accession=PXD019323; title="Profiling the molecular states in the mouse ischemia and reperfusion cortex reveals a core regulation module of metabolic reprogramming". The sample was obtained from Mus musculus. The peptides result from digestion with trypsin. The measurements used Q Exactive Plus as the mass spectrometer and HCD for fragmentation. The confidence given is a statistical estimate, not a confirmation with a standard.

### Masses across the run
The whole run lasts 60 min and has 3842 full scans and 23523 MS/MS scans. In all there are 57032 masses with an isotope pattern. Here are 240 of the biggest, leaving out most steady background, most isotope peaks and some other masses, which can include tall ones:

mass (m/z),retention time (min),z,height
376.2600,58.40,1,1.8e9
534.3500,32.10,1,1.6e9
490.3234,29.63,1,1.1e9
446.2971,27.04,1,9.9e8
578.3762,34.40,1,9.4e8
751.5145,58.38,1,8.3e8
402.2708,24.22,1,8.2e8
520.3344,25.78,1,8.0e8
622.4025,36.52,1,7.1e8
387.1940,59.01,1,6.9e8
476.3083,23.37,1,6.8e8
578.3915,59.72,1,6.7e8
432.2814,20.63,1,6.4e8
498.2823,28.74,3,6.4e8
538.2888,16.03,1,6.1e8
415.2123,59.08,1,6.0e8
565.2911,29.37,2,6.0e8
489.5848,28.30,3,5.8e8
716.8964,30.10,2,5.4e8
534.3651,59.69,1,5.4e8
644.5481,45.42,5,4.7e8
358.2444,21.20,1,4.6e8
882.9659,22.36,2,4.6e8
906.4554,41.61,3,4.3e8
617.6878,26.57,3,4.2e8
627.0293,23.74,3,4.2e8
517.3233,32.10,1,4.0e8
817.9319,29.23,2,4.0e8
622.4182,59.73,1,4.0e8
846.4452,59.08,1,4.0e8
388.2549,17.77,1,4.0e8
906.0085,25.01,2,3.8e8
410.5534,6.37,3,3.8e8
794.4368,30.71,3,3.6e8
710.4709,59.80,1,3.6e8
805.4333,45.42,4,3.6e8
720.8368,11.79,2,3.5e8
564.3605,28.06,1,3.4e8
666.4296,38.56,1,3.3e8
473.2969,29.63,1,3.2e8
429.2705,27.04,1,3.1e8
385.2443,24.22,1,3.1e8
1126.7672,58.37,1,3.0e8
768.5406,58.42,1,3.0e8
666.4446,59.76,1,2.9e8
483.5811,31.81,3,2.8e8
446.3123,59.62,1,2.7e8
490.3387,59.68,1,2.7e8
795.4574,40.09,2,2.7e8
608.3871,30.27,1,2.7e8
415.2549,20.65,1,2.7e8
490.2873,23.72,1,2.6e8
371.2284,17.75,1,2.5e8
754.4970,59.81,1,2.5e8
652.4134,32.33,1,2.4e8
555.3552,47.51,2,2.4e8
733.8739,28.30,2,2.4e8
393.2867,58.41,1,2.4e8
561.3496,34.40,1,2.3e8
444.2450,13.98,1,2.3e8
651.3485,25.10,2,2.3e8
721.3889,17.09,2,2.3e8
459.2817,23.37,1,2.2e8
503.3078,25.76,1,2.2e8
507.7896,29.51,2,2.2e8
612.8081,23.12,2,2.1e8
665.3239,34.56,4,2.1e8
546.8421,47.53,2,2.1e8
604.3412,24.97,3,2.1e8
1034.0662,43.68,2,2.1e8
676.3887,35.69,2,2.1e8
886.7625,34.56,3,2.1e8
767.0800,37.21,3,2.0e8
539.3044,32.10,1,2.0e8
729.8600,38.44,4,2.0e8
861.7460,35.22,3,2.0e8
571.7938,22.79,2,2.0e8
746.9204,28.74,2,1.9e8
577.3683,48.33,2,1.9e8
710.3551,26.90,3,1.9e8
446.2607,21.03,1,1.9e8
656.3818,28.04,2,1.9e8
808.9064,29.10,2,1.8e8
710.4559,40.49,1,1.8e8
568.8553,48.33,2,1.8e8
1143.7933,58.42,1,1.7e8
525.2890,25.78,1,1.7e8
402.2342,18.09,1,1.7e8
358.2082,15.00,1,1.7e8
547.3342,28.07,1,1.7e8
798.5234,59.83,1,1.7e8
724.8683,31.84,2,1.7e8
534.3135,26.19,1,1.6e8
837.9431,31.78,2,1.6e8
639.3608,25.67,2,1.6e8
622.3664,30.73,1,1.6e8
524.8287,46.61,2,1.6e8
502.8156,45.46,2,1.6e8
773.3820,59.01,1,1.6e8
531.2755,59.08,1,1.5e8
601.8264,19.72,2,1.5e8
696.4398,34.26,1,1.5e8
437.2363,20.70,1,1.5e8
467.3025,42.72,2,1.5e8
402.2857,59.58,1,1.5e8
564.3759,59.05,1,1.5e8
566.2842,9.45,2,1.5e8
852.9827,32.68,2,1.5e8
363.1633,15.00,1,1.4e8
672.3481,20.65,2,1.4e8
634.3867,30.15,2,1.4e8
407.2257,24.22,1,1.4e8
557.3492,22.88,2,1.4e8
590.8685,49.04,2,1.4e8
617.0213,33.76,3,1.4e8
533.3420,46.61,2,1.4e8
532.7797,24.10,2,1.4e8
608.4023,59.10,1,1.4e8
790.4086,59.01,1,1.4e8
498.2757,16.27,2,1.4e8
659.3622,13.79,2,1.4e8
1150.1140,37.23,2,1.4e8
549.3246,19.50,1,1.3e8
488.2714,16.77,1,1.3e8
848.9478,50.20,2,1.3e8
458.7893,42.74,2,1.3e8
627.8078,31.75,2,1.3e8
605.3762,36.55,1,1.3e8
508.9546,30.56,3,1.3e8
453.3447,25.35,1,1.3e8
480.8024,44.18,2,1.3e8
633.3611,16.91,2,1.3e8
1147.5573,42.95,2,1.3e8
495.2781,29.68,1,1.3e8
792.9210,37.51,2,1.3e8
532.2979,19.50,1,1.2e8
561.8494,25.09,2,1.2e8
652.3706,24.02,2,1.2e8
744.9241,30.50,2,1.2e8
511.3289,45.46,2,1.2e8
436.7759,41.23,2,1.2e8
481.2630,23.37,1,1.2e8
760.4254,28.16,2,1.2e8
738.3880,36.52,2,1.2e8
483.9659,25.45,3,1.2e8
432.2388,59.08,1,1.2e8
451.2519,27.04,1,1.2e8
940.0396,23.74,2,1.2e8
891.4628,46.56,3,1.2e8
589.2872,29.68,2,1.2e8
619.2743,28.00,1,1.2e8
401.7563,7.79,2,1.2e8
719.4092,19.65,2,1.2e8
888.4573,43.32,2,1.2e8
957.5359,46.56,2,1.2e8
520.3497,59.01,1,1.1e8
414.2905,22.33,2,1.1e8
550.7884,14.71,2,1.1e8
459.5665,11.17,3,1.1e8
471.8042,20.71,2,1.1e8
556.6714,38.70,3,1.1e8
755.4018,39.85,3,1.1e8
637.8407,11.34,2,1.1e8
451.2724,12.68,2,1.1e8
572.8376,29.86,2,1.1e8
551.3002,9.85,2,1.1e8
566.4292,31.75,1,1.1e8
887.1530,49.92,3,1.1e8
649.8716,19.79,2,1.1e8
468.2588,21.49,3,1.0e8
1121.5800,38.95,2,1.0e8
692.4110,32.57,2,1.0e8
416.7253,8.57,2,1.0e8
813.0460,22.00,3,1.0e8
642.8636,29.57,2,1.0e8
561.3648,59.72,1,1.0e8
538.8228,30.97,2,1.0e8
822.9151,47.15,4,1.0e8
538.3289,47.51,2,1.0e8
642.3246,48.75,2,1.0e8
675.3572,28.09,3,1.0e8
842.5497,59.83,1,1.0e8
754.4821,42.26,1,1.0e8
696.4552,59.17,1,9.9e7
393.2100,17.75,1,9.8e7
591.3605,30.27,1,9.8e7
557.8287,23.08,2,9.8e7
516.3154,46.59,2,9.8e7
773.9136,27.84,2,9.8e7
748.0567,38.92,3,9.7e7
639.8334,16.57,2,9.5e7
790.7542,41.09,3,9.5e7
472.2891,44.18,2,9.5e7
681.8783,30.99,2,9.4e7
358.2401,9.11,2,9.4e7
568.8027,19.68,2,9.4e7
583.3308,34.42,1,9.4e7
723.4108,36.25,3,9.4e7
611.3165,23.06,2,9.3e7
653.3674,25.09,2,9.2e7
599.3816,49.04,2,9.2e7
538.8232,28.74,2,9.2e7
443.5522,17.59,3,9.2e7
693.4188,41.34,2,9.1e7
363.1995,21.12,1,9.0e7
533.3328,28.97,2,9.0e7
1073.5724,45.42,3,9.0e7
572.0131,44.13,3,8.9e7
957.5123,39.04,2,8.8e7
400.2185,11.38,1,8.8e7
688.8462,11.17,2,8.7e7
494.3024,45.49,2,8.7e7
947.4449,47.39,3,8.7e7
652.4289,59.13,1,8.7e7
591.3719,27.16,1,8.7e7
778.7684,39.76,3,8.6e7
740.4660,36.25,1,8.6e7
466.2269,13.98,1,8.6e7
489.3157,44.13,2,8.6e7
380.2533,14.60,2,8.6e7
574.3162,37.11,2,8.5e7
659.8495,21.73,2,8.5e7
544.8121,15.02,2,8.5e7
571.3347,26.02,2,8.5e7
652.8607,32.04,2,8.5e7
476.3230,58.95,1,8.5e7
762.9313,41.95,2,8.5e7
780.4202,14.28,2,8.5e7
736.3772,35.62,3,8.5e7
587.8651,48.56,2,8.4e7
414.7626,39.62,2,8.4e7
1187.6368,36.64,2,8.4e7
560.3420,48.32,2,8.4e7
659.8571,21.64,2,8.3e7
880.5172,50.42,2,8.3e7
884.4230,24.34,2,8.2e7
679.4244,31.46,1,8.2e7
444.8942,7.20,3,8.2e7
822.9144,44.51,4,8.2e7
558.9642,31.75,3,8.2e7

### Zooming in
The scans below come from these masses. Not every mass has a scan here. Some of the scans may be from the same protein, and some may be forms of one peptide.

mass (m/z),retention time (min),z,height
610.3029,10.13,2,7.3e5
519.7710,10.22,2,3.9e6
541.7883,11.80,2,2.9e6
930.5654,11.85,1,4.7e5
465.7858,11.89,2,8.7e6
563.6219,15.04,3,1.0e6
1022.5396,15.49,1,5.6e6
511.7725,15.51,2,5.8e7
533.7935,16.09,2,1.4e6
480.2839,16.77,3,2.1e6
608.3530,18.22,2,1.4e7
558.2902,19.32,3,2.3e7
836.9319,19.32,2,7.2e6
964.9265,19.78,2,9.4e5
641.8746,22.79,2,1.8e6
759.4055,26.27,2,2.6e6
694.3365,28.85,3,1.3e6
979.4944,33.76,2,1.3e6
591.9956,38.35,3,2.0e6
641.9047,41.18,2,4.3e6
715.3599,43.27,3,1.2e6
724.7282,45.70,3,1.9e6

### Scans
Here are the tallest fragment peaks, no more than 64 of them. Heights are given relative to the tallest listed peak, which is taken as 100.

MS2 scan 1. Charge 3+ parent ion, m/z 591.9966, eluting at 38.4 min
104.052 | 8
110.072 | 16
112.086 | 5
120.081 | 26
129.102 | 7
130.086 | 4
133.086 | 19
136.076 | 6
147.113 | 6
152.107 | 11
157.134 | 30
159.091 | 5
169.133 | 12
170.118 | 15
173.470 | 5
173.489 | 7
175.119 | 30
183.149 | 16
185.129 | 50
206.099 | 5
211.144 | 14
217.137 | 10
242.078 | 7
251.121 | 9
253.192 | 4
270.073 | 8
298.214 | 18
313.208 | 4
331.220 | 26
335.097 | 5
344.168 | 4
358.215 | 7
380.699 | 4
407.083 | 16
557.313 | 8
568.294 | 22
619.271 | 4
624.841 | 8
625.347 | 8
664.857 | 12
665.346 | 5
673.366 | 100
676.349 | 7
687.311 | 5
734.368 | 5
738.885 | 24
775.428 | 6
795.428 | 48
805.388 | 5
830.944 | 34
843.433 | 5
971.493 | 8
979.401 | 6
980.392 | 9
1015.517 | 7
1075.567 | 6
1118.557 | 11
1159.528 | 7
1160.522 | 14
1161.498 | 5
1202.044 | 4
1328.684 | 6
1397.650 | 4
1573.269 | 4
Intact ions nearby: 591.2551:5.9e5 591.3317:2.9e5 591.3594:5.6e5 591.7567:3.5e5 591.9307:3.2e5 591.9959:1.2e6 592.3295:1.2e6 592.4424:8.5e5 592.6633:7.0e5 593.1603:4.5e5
Candidate: IALMPLFQAEK(hib)DRR (good)
Source protein: NADH dehydrogenase [ubiquinone] 1 alpha subcomplex subunit 13 (Ndufa13, Q9ERS2)
Assignments:
175.119	y1
331.220	y2
568.294	y8 2+
624.841	y9 2+
673.366	y10 2+
738.885	y11 2+
795.428	y12 2+
830.944	y13 2+
185.129	b2
298.214	b3
313.208	y2-H2O
843.433	y6-NH3
971.493	y7-NH3
1118.557	y8-NH3
1328.684	y10-NH3
157.134	a2
183.149	int. PL-CO
211.144	int. PL
358.215	int. PLF
104.052	imm. M
112.086	imm. R-NH3
120.081	imm. F
625.347	y9 2+ isotope

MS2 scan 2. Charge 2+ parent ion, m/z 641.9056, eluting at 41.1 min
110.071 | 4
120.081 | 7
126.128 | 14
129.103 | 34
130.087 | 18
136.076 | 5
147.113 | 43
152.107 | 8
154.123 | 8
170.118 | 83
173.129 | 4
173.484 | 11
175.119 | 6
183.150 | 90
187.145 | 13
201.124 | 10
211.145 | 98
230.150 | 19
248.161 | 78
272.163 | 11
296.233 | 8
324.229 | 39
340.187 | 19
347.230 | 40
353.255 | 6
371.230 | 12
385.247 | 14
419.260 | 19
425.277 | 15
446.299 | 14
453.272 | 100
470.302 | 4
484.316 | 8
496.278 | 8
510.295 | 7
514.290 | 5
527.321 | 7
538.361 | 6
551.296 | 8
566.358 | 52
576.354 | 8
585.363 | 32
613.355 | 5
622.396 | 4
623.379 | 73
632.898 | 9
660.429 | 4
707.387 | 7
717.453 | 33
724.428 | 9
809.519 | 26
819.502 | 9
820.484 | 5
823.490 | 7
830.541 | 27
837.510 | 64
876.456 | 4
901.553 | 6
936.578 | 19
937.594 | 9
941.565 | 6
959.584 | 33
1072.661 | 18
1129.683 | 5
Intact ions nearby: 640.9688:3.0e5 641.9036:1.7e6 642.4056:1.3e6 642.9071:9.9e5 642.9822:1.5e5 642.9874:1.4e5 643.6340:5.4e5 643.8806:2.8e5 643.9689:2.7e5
Candidate: IPLEISKLK(hib)R (fair); or IPLEISK(hib)LKR (speculative)
Source protein: Leucine-rich repeat and death domain-containing protein 1 (Lrrd1, Q8C0R9)
Assignments for the first candidate:
175.119	y1
717.453	y5
830.541	y6
959.584	y7
1072.661	y8
585.363	y9 2+
211.145	b2
324.229	b3
453.272	b4
566.358	b5
941.565	y7-H2O
576.354	y9-H2O 2+
183.150	a2
296.233	a3
425.277	a4
538.361	a5
632.898	precursor-H2O 2+
173.129	int. IS-CO
201.124	int. IS
340.187	int. PLE

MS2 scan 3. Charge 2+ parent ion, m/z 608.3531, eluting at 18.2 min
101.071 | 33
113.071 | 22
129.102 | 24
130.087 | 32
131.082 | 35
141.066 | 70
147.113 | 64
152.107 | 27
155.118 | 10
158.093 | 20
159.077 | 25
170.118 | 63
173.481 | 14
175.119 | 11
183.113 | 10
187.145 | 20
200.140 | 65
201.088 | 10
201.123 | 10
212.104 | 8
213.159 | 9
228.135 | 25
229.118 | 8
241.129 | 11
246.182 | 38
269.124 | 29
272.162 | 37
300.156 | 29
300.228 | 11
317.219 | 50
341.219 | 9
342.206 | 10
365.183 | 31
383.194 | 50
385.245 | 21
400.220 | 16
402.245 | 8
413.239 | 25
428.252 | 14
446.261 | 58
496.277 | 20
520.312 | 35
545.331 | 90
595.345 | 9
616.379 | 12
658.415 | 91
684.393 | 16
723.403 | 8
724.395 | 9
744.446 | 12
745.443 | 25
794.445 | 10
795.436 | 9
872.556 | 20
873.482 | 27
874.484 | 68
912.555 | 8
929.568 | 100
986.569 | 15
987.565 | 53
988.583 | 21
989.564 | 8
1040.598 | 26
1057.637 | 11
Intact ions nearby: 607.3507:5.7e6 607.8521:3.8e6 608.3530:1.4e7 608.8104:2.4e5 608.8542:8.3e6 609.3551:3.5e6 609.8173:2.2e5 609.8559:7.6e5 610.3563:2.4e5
Candidate: GTQGK(hib)IVEAVK (good)
Source protein: Alpha-1-antitrypsin 1-3 (Serpina1c, Q00896) (or a close relative)
Assignments:
147.113	y1
246.182	y2
317.219	y3
446.261	y4
545.331	y5
658.415	y6
929.568	y8
1057.637	y9
159.077	b2
129.102	y1-H2O
130.087	y1-NH3
428.252	y4-H2O
1040.598	y9-NH3
520.312	y9-H2O 2+
141.066	b2-H2O
269.124	b3-H2O
131.082	a2
201.088	int. EA
201.123	int. VE-CO
213.159	int. IV
229.118	int. VE
272.162	int. GK(hib)
300.156	int. VEA
342.206	int. IVE
385.245	int. GK(hib)I
400.220	int. QGK(hib)
413.239	int. IVEA
101.071	imm. Q

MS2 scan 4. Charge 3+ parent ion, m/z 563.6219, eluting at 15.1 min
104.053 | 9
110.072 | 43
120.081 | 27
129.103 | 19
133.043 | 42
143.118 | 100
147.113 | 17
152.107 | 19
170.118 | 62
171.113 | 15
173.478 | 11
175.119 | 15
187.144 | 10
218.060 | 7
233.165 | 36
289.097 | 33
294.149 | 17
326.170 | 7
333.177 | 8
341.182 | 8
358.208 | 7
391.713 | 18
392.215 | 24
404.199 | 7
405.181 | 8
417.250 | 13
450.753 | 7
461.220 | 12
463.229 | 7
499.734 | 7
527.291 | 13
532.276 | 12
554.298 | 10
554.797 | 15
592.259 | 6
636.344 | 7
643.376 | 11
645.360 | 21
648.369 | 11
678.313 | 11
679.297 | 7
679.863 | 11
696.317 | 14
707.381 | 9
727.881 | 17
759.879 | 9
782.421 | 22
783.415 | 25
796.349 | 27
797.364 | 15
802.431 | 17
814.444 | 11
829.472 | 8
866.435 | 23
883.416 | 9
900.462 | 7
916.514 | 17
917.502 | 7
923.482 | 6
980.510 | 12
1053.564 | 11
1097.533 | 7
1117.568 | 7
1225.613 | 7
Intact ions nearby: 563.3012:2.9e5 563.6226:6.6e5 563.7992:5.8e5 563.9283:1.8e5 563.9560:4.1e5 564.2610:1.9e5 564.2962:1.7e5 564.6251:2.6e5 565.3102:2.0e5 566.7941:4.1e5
Candidate: GLC(cam)GAIHSSVAK(hib)QM(ox)K (fair)
Source protein: ATP synthase F(1) complex subunit gamma, mitochondrial (Atp5f1c, Q91VR2), if the peptide is right
Assignments:
147.113	y1
294.149	y2
636.344	y4
707.381	y5
980.510	y8
1117.568	y9
679.863	y12 2+
759.879	y13 2+
171.113	b2
883.416	b9
129.103	y1-H2O
358.208	y3-CH4SO
404.199	y3-H2O
405.181	y3-NH3
916.514	y8-CH4SO
727.881	y13-CH4SO 2+
143.118	a2
289.097	int. C(cam)GA
104.053	imm. M
110.072	imm. H
133.043	imm. C(cam)

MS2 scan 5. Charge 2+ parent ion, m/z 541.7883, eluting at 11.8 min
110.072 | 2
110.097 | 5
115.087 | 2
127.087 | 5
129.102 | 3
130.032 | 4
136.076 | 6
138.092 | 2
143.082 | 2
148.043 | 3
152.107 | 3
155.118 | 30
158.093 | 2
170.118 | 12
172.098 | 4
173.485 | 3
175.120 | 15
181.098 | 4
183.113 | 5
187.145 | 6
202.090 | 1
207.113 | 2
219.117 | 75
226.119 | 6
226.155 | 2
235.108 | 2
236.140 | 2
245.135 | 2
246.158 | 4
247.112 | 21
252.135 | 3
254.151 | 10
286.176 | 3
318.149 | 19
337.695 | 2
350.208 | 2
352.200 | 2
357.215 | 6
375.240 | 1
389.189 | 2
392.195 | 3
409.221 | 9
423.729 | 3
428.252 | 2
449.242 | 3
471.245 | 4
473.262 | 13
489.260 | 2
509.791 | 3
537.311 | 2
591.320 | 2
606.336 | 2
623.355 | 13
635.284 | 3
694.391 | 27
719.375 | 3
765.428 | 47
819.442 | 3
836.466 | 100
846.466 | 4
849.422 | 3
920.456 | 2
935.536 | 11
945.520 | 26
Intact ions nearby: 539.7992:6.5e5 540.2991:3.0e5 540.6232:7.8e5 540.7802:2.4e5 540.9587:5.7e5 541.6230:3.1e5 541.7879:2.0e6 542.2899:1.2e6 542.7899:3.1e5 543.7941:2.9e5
Candidate: M(ox)VAAAK(hib)YAR (good)
Source protein: ATP synthase F(1) complex subunit gamma, mitochondrial (Atp5f1c, Q91VR2)
Assignments:
175.120	y1
246.158	y2
409.221	y3
623.355	y4
694.391	y5
765.428	y6
836.466	y7
935.536	y8
247.112	b2
318.149	b3
389.189	b4
158.093	y1-NH3
392.195	y3-NH3
819.442	y7-NH3
183.113	b2-CH4SO
254.151	b3-CH4SO
219.117	a2
509.791	precursor-CH4SO 2+
115.087	int. AA-CO
143.082	int. AA
207.113	int. YA-CO
235.108	int. YA
286.176	int. AK(hib)
357.215	int. AAK(hib)
428.252	int. AAAK(hib)
449.242	int. AK(hib)Y
136.076	imm. Y

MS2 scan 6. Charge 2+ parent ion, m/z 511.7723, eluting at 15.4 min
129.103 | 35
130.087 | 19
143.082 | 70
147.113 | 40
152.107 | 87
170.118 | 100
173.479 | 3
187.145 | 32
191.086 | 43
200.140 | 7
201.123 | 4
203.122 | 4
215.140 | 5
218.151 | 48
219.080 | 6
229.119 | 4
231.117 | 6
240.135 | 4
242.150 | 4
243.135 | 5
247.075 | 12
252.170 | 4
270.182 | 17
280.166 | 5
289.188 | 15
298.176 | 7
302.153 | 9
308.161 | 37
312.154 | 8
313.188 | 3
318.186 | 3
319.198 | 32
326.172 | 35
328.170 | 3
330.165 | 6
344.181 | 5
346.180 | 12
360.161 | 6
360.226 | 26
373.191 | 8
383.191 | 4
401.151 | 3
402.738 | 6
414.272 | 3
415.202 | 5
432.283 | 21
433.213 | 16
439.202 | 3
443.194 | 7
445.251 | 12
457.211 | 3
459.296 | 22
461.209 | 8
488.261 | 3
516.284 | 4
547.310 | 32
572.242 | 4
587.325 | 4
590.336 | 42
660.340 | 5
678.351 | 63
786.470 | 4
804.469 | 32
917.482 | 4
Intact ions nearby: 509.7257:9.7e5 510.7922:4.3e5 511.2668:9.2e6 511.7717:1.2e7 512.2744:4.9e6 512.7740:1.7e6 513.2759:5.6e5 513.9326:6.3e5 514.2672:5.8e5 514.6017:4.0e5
Candidate: SMK(hib)MVAAAK (good)
Source protein: ATP synthase F(1) complex subunit gamma, mitochondrial (Atp5f1c, Q91VR2)
Assignments:
147.113	y1
218.151	y2
289.188	y3
360.226	y4
459.296	y5
590.336	y6
804.469	y7
402.738	y7 2+
219.080	b2
433.213	b3
129.103	y1-H2O
130.087	y1-NH3
200.140	y2-H2O
201.123	y2-NH3
415.202	b3-H2O
191.086	a2
242.150	int. VAA
302.153	int. MVA
313.188	int. VAAA
373.191	int. MVAA
445.251	int. K(hib)MV
516.284	int. K(hib)MVA

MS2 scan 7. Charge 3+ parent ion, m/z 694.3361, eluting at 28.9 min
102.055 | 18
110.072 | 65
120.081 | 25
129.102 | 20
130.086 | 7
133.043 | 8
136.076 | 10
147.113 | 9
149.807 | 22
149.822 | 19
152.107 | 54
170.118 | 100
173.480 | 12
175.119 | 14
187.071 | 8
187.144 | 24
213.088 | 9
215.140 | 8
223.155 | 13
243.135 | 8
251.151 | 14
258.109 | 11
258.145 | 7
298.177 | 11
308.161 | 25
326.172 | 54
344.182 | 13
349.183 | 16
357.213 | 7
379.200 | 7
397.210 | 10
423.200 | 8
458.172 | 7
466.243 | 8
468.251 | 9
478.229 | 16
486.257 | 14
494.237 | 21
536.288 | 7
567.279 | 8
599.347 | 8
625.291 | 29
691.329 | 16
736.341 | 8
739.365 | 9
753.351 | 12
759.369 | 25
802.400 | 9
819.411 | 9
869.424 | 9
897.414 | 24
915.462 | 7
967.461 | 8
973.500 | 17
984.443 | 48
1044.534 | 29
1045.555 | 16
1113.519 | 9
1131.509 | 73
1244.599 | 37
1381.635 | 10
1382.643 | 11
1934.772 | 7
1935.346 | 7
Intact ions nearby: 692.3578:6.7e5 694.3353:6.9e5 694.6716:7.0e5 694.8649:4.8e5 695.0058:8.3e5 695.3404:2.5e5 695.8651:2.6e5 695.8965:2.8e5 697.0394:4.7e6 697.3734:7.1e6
Candidate: EK(hib)ADAVHLFSGSQFESSR (good)
Source protein: Disintegrin and metalloproteinase domain-containing protein 22 (Adam22, Q9R1V6)
Assignments:
175.119	y1
349.183	y3
478.229	y4
625.291	y5
753.351	y6
897.414	y8
984.443	y9
1131.509	y10
1244.599	y11
1381.635	y12
691.329	y12 2+
869.424	y16 2+
344.182	b2
802.400	b14 2+
736.341	y6-NH3
967.461	y17-H2O 2+
326.172	b2-H2O
397.210	b3-H2O
819.411	b7-H2O
102.055	a1
187.071	int. AD
223.155	int. HL-CO
251.151	int. HL
258.109	int. ADA
423.200	int. DAVH
110.072	imm. H
120.081	imm. F
1382.643	y12 isotope

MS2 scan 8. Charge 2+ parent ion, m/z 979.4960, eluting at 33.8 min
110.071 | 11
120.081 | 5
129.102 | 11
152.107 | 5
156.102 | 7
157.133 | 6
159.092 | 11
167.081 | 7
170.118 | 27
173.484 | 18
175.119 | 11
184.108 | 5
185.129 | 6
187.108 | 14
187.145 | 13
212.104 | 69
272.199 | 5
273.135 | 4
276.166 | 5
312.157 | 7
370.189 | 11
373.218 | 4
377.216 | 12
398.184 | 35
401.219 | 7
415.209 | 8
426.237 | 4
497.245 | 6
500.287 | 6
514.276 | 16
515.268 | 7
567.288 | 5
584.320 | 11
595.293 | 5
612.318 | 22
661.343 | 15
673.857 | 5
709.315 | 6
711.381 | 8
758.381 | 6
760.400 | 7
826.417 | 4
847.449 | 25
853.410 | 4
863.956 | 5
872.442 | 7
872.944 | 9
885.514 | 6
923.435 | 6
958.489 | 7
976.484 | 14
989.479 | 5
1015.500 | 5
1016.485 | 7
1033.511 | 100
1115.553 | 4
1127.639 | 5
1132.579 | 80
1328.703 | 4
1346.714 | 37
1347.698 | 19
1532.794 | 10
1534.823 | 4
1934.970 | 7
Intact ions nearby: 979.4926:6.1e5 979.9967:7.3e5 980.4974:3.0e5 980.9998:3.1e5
Candidate: DVPNWK(hib)VGESVFHTTR (good)
Source protein: NADH dehydrogenase [ubiquinone] 1 alpha subcomplex subunit 13 (Ndufa13, Q9ERS2)
Assignments:
175.119	y1
276.166	y2
377.216	y3
514.276	y4
661.343	y5
847.449	y7
976.484	y8
1033.511	y9
1132.579	y10
1346.714	y11
673.857	y11 2+
1532.794	y12
872.442	y14 2+
312.157	b3
826.417	b6
497.245	y4-NH3
958.489	y8-H2O
1015.500	y9-H2O
1016.485	y9-NH3
1115.553	y10-NH3
1328.703	y11-H2O
758.381	y12-NH3 2+
187.108	a2
184.108	int. PN-CO
212.104	int. PN
398.184	int. PNW
401.219	int. WK(hib)
500.287	int. WK(hib)V
612.318	int. PNWK(hib)
711.381	int. PNWK(hib)V
110.071	imm. H
120.081	imm. F
159.092	imm. W
872.944	y14 2+ isotope

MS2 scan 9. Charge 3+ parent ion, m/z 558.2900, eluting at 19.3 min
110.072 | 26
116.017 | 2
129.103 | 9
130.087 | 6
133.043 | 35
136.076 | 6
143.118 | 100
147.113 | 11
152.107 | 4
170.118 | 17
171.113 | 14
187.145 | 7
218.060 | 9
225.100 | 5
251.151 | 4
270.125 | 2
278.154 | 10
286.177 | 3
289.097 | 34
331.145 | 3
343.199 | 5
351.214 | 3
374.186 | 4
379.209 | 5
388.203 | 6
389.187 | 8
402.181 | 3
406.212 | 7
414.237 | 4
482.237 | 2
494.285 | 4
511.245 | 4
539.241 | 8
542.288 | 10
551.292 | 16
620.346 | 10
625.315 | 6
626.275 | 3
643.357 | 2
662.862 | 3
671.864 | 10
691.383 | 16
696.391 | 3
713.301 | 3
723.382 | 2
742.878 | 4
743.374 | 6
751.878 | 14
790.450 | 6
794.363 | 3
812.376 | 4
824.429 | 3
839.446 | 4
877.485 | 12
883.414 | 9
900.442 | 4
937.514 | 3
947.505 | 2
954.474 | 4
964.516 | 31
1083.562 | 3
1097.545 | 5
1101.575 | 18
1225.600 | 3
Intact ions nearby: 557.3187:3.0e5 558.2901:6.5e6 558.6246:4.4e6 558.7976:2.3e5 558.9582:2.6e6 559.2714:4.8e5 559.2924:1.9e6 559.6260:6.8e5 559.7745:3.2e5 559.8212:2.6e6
Candidate: GLC(cam)GAIHSSVAK(hib)QMK (good)
Source protein: ATP synthase F(1) complex subunit gamma, mitochondrial (Atp5f1c, Q91VR2)
Assignments:
147.113	y1
278.154	y2
406.212	y3
620.346	y4
691.383	y5
790.450	y6
877.485	y7
964.516	y8
1101.575	y9
551.292	y9 2+
643.357	y11 2+
671.864	y12 2+
751.878	y13 2+
171.113	b2
331.145	b3
883.414	b9
129.103	y1-H2O
130.087	y1-NH3
388.203	y3-H2O
389.187	y3-NH3
1083.562	y9-H2O
542.288	y9-H2O 2+
662.862	y12-H2O 2+
742.878	y13-H2O 2+
143.118	a2
218.060	int. C(cam)G
225.100	int. HS
251.151	int. IH
286.177	int. AK(hib)
289.097	int. C(cam)GA
343.199	int. K(hib)Q
379.209	int. GAIH
402.181	int. LC(cam)GA
414.237	int. AK(hib)Q
110.072	imm. H
133.043	imm. C(cam)
743.374	y13-H2O 2+ isotope

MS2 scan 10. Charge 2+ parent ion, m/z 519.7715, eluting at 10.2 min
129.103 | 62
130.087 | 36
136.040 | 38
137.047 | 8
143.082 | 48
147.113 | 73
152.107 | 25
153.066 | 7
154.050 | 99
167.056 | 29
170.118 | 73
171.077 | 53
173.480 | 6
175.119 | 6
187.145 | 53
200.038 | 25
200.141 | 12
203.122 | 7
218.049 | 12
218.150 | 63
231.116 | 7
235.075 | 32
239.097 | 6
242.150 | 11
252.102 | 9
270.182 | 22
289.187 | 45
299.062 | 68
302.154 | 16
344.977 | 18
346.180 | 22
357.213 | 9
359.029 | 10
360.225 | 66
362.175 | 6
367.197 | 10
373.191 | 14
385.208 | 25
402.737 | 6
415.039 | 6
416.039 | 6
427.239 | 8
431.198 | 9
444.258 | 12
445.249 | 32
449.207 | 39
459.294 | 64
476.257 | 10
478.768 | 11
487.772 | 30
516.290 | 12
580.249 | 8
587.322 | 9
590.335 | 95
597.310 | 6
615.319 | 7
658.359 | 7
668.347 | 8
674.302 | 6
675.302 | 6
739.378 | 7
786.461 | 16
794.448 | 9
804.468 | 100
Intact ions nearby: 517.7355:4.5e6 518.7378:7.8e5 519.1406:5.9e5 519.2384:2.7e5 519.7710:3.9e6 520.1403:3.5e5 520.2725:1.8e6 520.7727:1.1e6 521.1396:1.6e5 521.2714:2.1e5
Compared with scan 6, this peptide measures about 16.00 Da heavier. Shared peaks include that scan's y1, y2, y3, y4, y5, y6, y7 and y7 2+. Shifted by that mass: that scan's b2 to 235.075, b3 to 449.207.
Candidate: SM(ox)K(hib)MVAAAK (good)
Source protein: ATP synthase F(1) complex subunit gamma, mitochondrial (Atp5f1c, Q91VR2)
Assignments:
147.113	y1
218.150	y2
289.187	y3
360.225	y4
459.294	y5
590.335	y6
804.468	y7
402.737	y7 2+
476.257	y8 2+
235.075	b2
449.207	b3
580.249	b4
129.103	y1-H2O
130.087	y1-NH3
200.141	y2-H2O
444.258	y8-CH4SO 2+
171.077	b2-CH4SO
385.208	b3-CH4SO
431.198	b3-H2O
615.319	b5-CH4SO
487.772	precursor-CH4SO 2+
242.150	int. VAA
302.154	int. MVA
373.191	int. MVAA
445.249	int. K(hib)MV
516.290	int. K(hib)MVA

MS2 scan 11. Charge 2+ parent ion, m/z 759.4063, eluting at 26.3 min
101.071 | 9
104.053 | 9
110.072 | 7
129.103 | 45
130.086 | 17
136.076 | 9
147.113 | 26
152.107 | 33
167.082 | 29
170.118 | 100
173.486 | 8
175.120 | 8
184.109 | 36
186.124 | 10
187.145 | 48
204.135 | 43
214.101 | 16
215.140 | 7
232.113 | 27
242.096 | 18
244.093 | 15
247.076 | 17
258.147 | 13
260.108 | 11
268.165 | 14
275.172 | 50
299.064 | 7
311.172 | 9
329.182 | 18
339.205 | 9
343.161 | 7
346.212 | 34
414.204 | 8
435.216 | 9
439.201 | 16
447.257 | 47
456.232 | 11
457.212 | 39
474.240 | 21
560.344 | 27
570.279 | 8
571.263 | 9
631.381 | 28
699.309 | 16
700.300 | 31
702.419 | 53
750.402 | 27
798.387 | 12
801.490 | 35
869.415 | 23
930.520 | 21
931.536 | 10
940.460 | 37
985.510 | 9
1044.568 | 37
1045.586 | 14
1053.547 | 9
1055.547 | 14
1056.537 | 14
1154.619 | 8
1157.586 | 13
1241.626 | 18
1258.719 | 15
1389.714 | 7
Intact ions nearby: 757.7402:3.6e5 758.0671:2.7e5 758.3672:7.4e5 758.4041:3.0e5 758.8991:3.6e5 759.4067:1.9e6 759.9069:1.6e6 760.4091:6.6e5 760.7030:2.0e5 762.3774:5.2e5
Candidate: QMK(hib)NEVAALTAAGK (good)
Source protein: ATP synthase F(1) complex subunit gamma, mitochondrial (Atp5f1c, Q91VR2)
Assignments:
147.113	y1
204.135	y2
275.172	y3
346.212	y4
447.257	y5
560.344	y6
631.381	y7
702.419	y8
801.490	y9
930.520	y10
1044.568	y11
1258.719	y12
260.108	b2
474.240	b3
129.103	y1-H2O
130.086	y1-NH3
186.124	y2-H2O
258.147	y3-NH3
329.182	y4-NH3
242.096	b2-H2O
456.232	b3-H2O
457.212	b3-NH3
570.279	b4-H2O
571.263	b4-NH3
699.309	b5-H2O
700.300	b5-NH3
798.387	b6-H2O
869.415	b7-H2O
435.216	b7-H2O 2+
940.460	b8-H2O
1053.547	b9-H2O
101.071	a1
232.113	a2
750.402	precursor-H2O 2+
187.145	int. LT-CO
215.140	int. LT
244.093	int. NE
343.161	int. NEV
104.053	imm. M

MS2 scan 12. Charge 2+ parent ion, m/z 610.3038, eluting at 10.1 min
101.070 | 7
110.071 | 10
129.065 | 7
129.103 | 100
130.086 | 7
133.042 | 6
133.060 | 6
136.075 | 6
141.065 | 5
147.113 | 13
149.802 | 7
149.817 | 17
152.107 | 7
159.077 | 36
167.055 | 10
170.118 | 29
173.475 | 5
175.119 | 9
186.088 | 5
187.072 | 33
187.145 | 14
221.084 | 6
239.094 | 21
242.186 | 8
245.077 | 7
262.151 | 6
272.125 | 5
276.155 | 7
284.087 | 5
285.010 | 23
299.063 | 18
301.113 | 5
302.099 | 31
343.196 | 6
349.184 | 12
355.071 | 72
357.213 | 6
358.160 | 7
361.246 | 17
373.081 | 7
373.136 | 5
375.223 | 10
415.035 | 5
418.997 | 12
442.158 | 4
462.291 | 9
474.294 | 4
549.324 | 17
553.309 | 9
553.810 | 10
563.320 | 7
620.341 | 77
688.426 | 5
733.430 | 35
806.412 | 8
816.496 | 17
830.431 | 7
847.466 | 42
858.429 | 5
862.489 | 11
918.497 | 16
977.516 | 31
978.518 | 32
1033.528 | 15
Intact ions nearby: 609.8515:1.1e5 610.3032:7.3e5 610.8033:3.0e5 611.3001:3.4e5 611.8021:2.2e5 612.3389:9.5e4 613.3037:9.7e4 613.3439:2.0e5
Candidate: DADANLGK(hib)SSR (good)
Source protein: Vesicle transport through interaction with t-SNAREs homolog 1A (Vti1a, O89116)
Assignments:
175.119	y1
262.151	y2
349.184	y3
563.320	y4
620.341	y5
733.430	y6
847.466	y7
918.497	y8
1033.528	y9
187.072	b2
302.099	b3
373.136	b4
830.431	y7-NH3
284.087	b3-H2O
159.077	a2
301.113	int. DAN

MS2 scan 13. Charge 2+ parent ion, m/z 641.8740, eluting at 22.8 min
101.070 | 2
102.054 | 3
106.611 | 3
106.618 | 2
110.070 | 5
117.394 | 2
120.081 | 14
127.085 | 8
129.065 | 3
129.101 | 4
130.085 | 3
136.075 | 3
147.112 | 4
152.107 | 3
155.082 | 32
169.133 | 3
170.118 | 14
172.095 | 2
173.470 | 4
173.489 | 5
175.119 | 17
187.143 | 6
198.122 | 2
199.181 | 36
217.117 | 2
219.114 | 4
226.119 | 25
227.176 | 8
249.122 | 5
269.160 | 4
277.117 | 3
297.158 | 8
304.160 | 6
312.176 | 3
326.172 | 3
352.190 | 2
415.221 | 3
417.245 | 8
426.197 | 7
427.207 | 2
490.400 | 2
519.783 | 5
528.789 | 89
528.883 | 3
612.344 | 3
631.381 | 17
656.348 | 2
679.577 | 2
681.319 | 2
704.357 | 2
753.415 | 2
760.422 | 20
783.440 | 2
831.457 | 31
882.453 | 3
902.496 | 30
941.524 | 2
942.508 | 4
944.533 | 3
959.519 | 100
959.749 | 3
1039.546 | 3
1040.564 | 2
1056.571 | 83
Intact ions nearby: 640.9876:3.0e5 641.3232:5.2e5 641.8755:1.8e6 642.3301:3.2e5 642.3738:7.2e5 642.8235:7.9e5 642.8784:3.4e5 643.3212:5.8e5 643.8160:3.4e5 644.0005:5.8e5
Candidate: IIPGAAEK(hib)IER (good)
Source protein: Septin-2 (Septin2, P42208)
Assignments:
175.119	y1
304.160	y2
417.245	y3
631.381	y4
760.422	y5
831.457	y6
902.496	y7
959.519	y8
1056.571	y9
528.789	y9 2+
227.176	b2
1039.546	y9-NH3
519.783	y9-H2O 2+
199.181	a2
101.070	int. GA-CO
127.085	int. PG-CO
129.065	int. GA
155.082	int. PG
226.119	int. PGA
297.158	int. PGAA
415.221	int. AEK(hib)
426.197	int. PGAAE
102.054	imm. E

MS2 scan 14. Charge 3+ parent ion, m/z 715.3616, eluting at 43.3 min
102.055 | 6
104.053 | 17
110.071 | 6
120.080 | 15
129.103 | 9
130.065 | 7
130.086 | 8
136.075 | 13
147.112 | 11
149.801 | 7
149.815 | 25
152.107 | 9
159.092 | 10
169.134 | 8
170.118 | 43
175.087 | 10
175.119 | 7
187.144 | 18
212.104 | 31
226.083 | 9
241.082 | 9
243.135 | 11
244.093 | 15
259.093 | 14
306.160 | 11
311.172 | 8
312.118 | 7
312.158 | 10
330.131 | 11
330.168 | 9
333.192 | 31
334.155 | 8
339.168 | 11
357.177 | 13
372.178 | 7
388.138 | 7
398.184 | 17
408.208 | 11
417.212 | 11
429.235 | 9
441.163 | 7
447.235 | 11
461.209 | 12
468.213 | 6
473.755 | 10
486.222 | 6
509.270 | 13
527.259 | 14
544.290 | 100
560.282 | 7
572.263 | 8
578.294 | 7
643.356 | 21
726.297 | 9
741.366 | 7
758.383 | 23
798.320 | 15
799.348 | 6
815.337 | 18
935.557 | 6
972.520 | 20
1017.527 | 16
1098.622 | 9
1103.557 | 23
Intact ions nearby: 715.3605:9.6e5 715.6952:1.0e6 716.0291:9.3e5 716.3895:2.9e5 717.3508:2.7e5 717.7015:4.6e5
Candidate: ENLEEEAIIMK(hib)DVPNWK (good)
Source protein: NADH dehydrogenase [ubiquinone] 1 alpha subcomplex subunit 13 (Ndufa13, Q9ERS2)
Assignments:
147.112	y1
333.192	y2
447.235	y3
544.290	y4
643.356	y5
758.383	y6
972.520	y7
1103.557	y8
244.093	b2
357.177	b3
486.222	b4
815.337	b7
129.103	y1-H2O
130.086	y1-NH3
527.259	y4-NH3
226.083	b2-H2O
339.168	b3-H2O
468.213	b4-H2O
726.297	b6-H2O
798.320	b7-NH3
102.055	a1
212.104	int. PN
241.082	int. EE-H2O
243.135	int. LE
259.093	int. EE
311.172	int. VPN
312.118	int. EEA-H2O
312.158	int. DVP
330.131	int. EEA
330.168	int. K(hib)D
372.178	int. LEE
388.138	int. EEE
398.184	int. PNW
429.235	int. K(hib)DV
461.209	int. MK(hib)D
104.053	imm. M
159.092	imm. W

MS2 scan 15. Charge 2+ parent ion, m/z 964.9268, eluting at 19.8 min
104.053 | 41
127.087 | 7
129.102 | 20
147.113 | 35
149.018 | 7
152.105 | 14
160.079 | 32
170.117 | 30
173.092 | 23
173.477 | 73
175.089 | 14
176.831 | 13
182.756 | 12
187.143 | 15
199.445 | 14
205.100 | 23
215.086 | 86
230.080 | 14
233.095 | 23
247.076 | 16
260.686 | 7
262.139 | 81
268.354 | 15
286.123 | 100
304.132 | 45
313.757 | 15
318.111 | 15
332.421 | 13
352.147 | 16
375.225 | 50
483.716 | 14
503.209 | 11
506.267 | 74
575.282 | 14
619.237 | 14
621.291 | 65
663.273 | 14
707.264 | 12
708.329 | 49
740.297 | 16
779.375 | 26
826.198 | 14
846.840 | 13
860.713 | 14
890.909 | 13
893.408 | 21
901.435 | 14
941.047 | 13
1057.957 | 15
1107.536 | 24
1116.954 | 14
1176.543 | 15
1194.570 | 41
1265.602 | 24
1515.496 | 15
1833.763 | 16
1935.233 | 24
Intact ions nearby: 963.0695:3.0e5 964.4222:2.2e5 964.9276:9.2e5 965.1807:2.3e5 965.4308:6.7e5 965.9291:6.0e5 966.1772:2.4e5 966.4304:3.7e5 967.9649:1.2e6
Candidate: MTAMDNASK(hib)NASDMIDK (good)
Source protein: ATP synthase F(1) complex subunit gamma, mitochondrial (Atp5f1c, Q91VR2)
Assignments:
147.113	y1
262.139	y2
375.225	y3
506.267	y4
621.291	y5
708.329	y6
893.408	y8
1107.536	y9
1194.570	y10
1265.602	y11
233.095	b2
304.132	b3
129.102	y1-H2O
1176.543	y10-H2O
215.086	b2-H2O
286.123	b3-H2O
205.100	a2
173.092	int. TA
247.076	int. MD
318.111	int. AMD
104.053	imm. M

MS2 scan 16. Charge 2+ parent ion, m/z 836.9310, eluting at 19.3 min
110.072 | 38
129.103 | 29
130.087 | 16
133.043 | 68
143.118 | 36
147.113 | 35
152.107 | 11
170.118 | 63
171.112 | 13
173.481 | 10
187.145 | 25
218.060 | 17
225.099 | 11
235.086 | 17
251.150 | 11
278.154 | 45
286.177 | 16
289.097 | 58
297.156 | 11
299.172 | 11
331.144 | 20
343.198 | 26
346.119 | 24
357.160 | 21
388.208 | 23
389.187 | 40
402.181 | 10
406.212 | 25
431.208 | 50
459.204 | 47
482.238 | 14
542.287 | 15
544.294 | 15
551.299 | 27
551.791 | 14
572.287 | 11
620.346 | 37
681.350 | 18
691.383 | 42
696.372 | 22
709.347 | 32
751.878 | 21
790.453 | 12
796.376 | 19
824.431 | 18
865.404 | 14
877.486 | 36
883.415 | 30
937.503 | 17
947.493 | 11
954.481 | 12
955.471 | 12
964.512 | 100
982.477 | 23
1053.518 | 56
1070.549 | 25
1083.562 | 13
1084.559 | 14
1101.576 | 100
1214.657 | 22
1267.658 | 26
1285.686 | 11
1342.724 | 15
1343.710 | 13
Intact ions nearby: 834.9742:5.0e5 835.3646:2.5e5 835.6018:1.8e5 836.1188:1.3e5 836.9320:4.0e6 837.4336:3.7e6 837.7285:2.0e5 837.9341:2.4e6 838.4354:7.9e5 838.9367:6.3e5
Same neutral mass as scan 9, in a different charge state and at about the same time. The peaks in common include that scan's y4, y5, y6, y7, y8, y9, y9 2+ and y13 2+.
Candidate: GLC(cam)GAIHSSVAK(hib)QMK (good)
Source protein: ATP synthase F(1) complex subunit gamma, mitochondrial (Atp5f1c, Q91VR2)
Assignments:
147.113	y1
278.154	y2
406.212	y3
620.346	y4
691.383	y5
790.453	y6
877.486	y7
964.512	y8
1101.576	y9
551.299	y9 2+
1214.657	y10
1285.686	y11
1342.724	y12
751.878	y13 2+
171.112	b2
331.144	b3
459.204	b5
572.287	b6
709.347	b7
796.376	b8
883.415	b9
982.477	b10
1053.518	b11
1267.658	b12
129.103	y1-H2O
130.087	y1-NH3
389.187	y3-NH3
947.493	y8-NH3
1083.562	y9-H2O
1084.559	y9-NH3
542.287	y9-H2O 2+
865.404	b9-H2O
143.118	a2
431.208	a5
544.294	a6
681.350	a7
954.481	a10
218.060	int. C(cam)G
225.099	int. HS
251.150	int. IH
286.177	int. AK(hib)
289.097	int. C(cam)GA
343.198	int. K(hib)Q
402.181	int. LC(cam)GA
110.072	imm. H
133.043	imm. C(cam)

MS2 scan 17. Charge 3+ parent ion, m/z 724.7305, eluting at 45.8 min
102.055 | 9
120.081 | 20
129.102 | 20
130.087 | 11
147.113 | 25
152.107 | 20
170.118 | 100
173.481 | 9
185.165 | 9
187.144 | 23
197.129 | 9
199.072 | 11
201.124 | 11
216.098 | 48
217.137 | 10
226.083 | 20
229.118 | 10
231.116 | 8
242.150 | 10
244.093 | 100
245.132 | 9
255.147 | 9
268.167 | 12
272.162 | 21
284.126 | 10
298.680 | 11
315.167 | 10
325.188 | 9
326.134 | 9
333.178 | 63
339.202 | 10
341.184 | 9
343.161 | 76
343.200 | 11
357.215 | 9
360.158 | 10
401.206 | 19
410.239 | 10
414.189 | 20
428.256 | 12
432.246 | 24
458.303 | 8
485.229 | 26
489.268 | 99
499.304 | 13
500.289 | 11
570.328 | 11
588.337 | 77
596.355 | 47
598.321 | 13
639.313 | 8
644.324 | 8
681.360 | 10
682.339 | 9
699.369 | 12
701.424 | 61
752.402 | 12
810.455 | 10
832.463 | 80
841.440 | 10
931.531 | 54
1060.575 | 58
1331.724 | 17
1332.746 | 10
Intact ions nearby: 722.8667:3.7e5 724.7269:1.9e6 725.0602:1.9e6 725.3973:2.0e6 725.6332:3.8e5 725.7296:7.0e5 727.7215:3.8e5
Candidate: NEVAALTAAGK(hib)EVMIVGVGEK (good)
Source protein: ATP synthase F(1) complex subunit gamma, mitochondrial (Atp5f1c, Q91VR2)
Assignments:
147.113	y1
333.178	y3
432.246	y4
489.268	y5
588.337	y6
701.424	y7
832.463	y8
931.531	y9
1060.575	y10
1331.724	y12
244.093	b2
343.161	b3
598.321	b6
699.369	b7
841.440	b9
129.102	y1-H2O
130.087	y1-NH3
570.328	y6-H2O
226.083	b2-H2O
326.134	b3-NH3
681.360	b7-H2O
682.339	b7-NH3
752.402	b8-H2O
216.098	a2
315.167	a3
201.124	int. EV-CO
217.137	int. MI-CO
229.118	int. EV
231.116	int. VM
242.150	int. VAA
245.132	int. MI
272.162	int. GK(hib)
343.200	int. AGK(hib)
357.215	int. AALT
360.158	int. EVM
401.206	int. GK(hib)E
102.055	imm. E

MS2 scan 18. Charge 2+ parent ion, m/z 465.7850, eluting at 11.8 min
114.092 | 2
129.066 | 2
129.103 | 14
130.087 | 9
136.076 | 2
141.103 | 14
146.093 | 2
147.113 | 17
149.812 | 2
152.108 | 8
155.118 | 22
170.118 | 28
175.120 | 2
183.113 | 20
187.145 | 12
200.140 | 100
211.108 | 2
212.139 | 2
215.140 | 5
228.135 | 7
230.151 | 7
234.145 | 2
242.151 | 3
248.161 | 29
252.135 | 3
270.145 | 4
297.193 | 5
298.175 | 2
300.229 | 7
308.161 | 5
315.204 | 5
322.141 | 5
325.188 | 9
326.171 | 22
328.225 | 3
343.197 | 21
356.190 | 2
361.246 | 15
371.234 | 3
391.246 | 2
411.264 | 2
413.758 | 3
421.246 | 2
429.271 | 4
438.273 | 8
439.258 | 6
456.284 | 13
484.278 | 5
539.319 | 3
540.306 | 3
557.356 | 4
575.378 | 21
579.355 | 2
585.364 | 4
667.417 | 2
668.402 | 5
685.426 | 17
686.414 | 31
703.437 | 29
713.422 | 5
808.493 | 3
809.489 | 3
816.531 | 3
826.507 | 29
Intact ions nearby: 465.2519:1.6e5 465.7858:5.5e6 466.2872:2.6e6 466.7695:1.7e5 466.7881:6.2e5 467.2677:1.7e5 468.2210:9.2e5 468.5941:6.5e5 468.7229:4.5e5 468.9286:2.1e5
Candidate: NIQK(hib)ITK (good)
Source protein: ATP synthase F(1) complex subunit gamma, mitochondrial (Atp5f1c, Q91VR2)
Assignments:
147.113	y1
248.161	y2
361.246	y3
575.378	y4
703.437	y5
228.135	b2
356.190	b3
129.103	y1-H2O
130.087	y1-NH3
230.151	y2-H2O
685.426	y5-H2O
686.414	y5-NH3
211.108	b2-NH3
200.140	a2
187.145	int. IT-CO
215.140	int. IT
242.151	int. IQ
300.229	int. K(hib)I-CO
315.204	int. QK(hib)-CO
328.225	int. K(hib)I
343.197	int. QK(hib)
411.264	int. K(hib)IT-H2O
429.271	int. K(hib)IT
456.284	int. IQK(hib)

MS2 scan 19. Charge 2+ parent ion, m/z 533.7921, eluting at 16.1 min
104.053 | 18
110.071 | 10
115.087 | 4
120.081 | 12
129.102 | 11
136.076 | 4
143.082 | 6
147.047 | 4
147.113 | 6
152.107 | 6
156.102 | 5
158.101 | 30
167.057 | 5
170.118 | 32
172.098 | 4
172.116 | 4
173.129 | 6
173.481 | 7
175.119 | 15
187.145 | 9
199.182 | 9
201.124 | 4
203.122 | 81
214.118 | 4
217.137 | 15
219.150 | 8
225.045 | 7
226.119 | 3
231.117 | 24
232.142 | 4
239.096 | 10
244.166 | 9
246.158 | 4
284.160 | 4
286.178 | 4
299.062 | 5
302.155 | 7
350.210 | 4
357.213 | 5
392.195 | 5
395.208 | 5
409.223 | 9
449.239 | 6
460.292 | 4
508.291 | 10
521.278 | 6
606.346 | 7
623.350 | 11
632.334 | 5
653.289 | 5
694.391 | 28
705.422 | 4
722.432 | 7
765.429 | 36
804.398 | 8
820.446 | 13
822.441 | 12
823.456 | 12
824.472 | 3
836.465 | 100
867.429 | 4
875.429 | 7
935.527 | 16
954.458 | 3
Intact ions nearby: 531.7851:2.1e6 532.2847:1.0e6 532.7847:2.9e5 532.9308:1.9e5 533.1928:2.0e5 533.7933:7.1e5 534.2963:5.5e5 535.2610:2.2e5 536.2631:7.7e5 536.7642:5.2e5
Compared with scan 5, the neutral mass is about 15.99 Da lighter. Recurring here: scan 5's y1, y2, y3, y4, y5, y6, y7 and y8. Moved by the same mass: that scan's b2 to 231.117, b3 to 302.155.
Candidate: MVAAAK(hib)YAR (good)
Source protein: ATP synthase F(1) complex subunit gamma, mitochondrial (Atp5f1c, Q91VR2)
Assignments:
175.119	y1
246.158	y2
409.223	y3
623.350	y4
694.391	y5
765.429	y6
836.465	y7
935.527	y8
231.117	b2
302.155	b3
392.195	y3-NH3
804.398	b7-NH3
875.429	b8-NH3
203.122	a2
115.087	int. AA-CO
143.082	int. AA
214.118	int. AAA
286.178	int. AK(hib)
357.213	int. AAK(hib)
449.239	int. AK(hib)Y
104.053	imm. M
136.076	imm. Y

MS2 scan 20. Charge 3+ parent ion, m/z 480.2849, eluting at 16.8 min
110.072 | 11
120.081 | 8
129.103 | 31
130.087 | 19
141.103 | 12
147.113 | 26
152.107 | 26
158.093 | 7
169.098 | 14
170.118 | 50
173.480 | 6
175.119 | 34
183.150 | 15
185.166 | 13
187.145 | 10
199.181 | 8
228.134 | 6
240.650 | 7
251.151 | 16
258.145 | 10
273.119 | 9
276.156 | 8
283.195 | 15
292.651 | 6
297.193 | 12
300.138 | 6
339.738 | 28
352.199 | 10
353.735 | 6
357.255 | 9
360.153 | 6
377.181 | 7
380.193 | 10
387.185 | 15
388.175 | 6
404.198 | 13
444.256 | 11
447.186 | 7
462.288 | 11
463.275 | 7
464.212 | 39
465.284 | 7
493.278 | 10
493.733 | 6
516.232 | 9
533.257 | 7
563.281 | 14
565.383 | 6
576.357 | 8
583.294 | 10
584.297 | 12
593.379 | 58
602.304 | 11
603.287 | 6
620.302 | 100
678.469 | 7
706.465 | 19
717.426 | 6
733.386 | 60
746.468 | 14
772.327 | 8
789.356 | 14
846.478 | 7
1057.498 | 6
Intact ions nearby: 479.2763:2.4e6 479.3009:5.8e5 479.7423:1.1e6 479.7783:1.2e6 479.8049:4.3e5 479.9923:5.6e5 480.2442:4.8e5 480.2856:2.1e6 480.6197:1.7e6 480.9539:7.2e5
Candidate: KK(hib)HLIIGVSSDR (fair); or K(hib)KHLIIGVSSDR (speculative)
Source protein: ATP synthase F(1) complex subunit gamma, mitochondrial (Atp5f1c, Q91VR2)
Assignments for the first candidate:
175.119	y1
377.181	y3
464.212	y4
563.281	y5
620.302	y6
733.386	y7
846.478	y8
240.650	b3 2+
593.379	b4
297.193	b4 2+
706.465	b5
353.735	b5 2+
158.093	y1-NH3
273.119	y2-NH3
360.153	y3-NH3
447.186	y4-NH3
462.288	b3-H2O
576.357	b4-NH3
565.383	a4
678.469	a5
251.151	int. HL
352.199	int. K(hib)H
465.284	int. K(hib)HL
110.072	imm. H

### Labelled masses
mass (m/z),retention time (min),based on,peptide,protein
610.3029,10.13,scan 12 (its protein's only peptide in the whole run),DADANLGK(hib)SSR,Vti1a (rests on one peptide)
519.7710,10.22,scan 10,SM(ox)K(hib)MVAAAK,Atp5f1c
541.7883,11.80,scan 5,M(ox)VAAAK(hib)YAR,Atp5f1c
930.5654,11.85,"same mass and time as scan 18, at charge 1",NIQK(hib)ITK,Atp5f1c
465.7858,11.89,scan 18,NIQK(hib)ITK,Atp5f1c
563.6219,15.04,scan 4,GLC(cam)GAIHSSVAK(hib)QM(ox)K (uncertain),"Atp5f1c, if the peptide is right"
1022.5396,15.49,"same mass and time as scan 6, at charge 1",SMK(hib)MVAAAK,Atp5f1c
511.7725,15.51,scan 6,SMK(hib)MVAAAK,Atp5f1c
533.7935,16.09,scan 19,MVAAAK(hib)YAR,Atp5f1c
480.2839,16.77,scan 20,KK(hib)HLIIGVSSDR (site uncertain),Atp5f1c
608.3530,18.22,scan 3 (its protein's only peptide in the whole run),GTQGK(hib)IVEAVK,Serpina1c (or a close relative) (rests on one peptide)
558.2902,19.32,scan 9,GLC(cam)GAIHSSVAK(hib)QMK,Atp5f1c
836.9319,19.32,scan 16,GLC(cam)GAIHSSVAK(hib)QMK,Atp5f1c
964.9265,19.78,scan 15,MTAMDNASK(hib)NASDMIDK,Atp5f1c
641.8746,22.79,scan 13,IIPGAAEK(hib)IER,Septin2
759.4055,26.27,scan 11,QMK(hib)NEVAALTAAGK,Atp5f1c
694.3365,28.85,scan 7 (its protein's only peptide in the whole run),EK(hib)ADAVHLFSGSQFESSR,Adam22 (rests on one peptide)
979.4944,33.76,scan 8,DVPNWK(hib)VGESVFHTTR,Ndufa13
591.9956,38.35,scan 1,IALMPLFQAEK(hib)DRR,Ndufa13
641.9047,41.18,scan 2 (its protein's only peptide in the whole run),IPLEISKLK(hib)R (site uncertain),Lrrd1 (rests on one peptide)
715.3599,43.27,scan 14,ENLEEEAIIMK(hib)DVPNWK,Ndufa13
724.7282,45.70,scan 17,NEVAALTAAGK(hib)EVMIVGVGEK,Atp5f1c

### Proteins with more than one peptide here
- Scans 1, 8 and 14: 3 peptides of NADH dehydrogenase [ubiquinone] 1 alpha subcomplex subunit 13 (Ndufa13, Q9ERS2). These scans cover residues 69-82 and 89-115 of its 144 residues.
- Scans 5, 6, 9, 10, 11, 15, 16, 17, 18, 19 and 20: 8 peptides of ATP synthase F(1) complex subunit gamma, mitochondrial (Atp5f1c, Q91VR2). These scans cover residues 40-58, 89-136 and 254-270 of its 298 residues. Scan 4 may belong here too.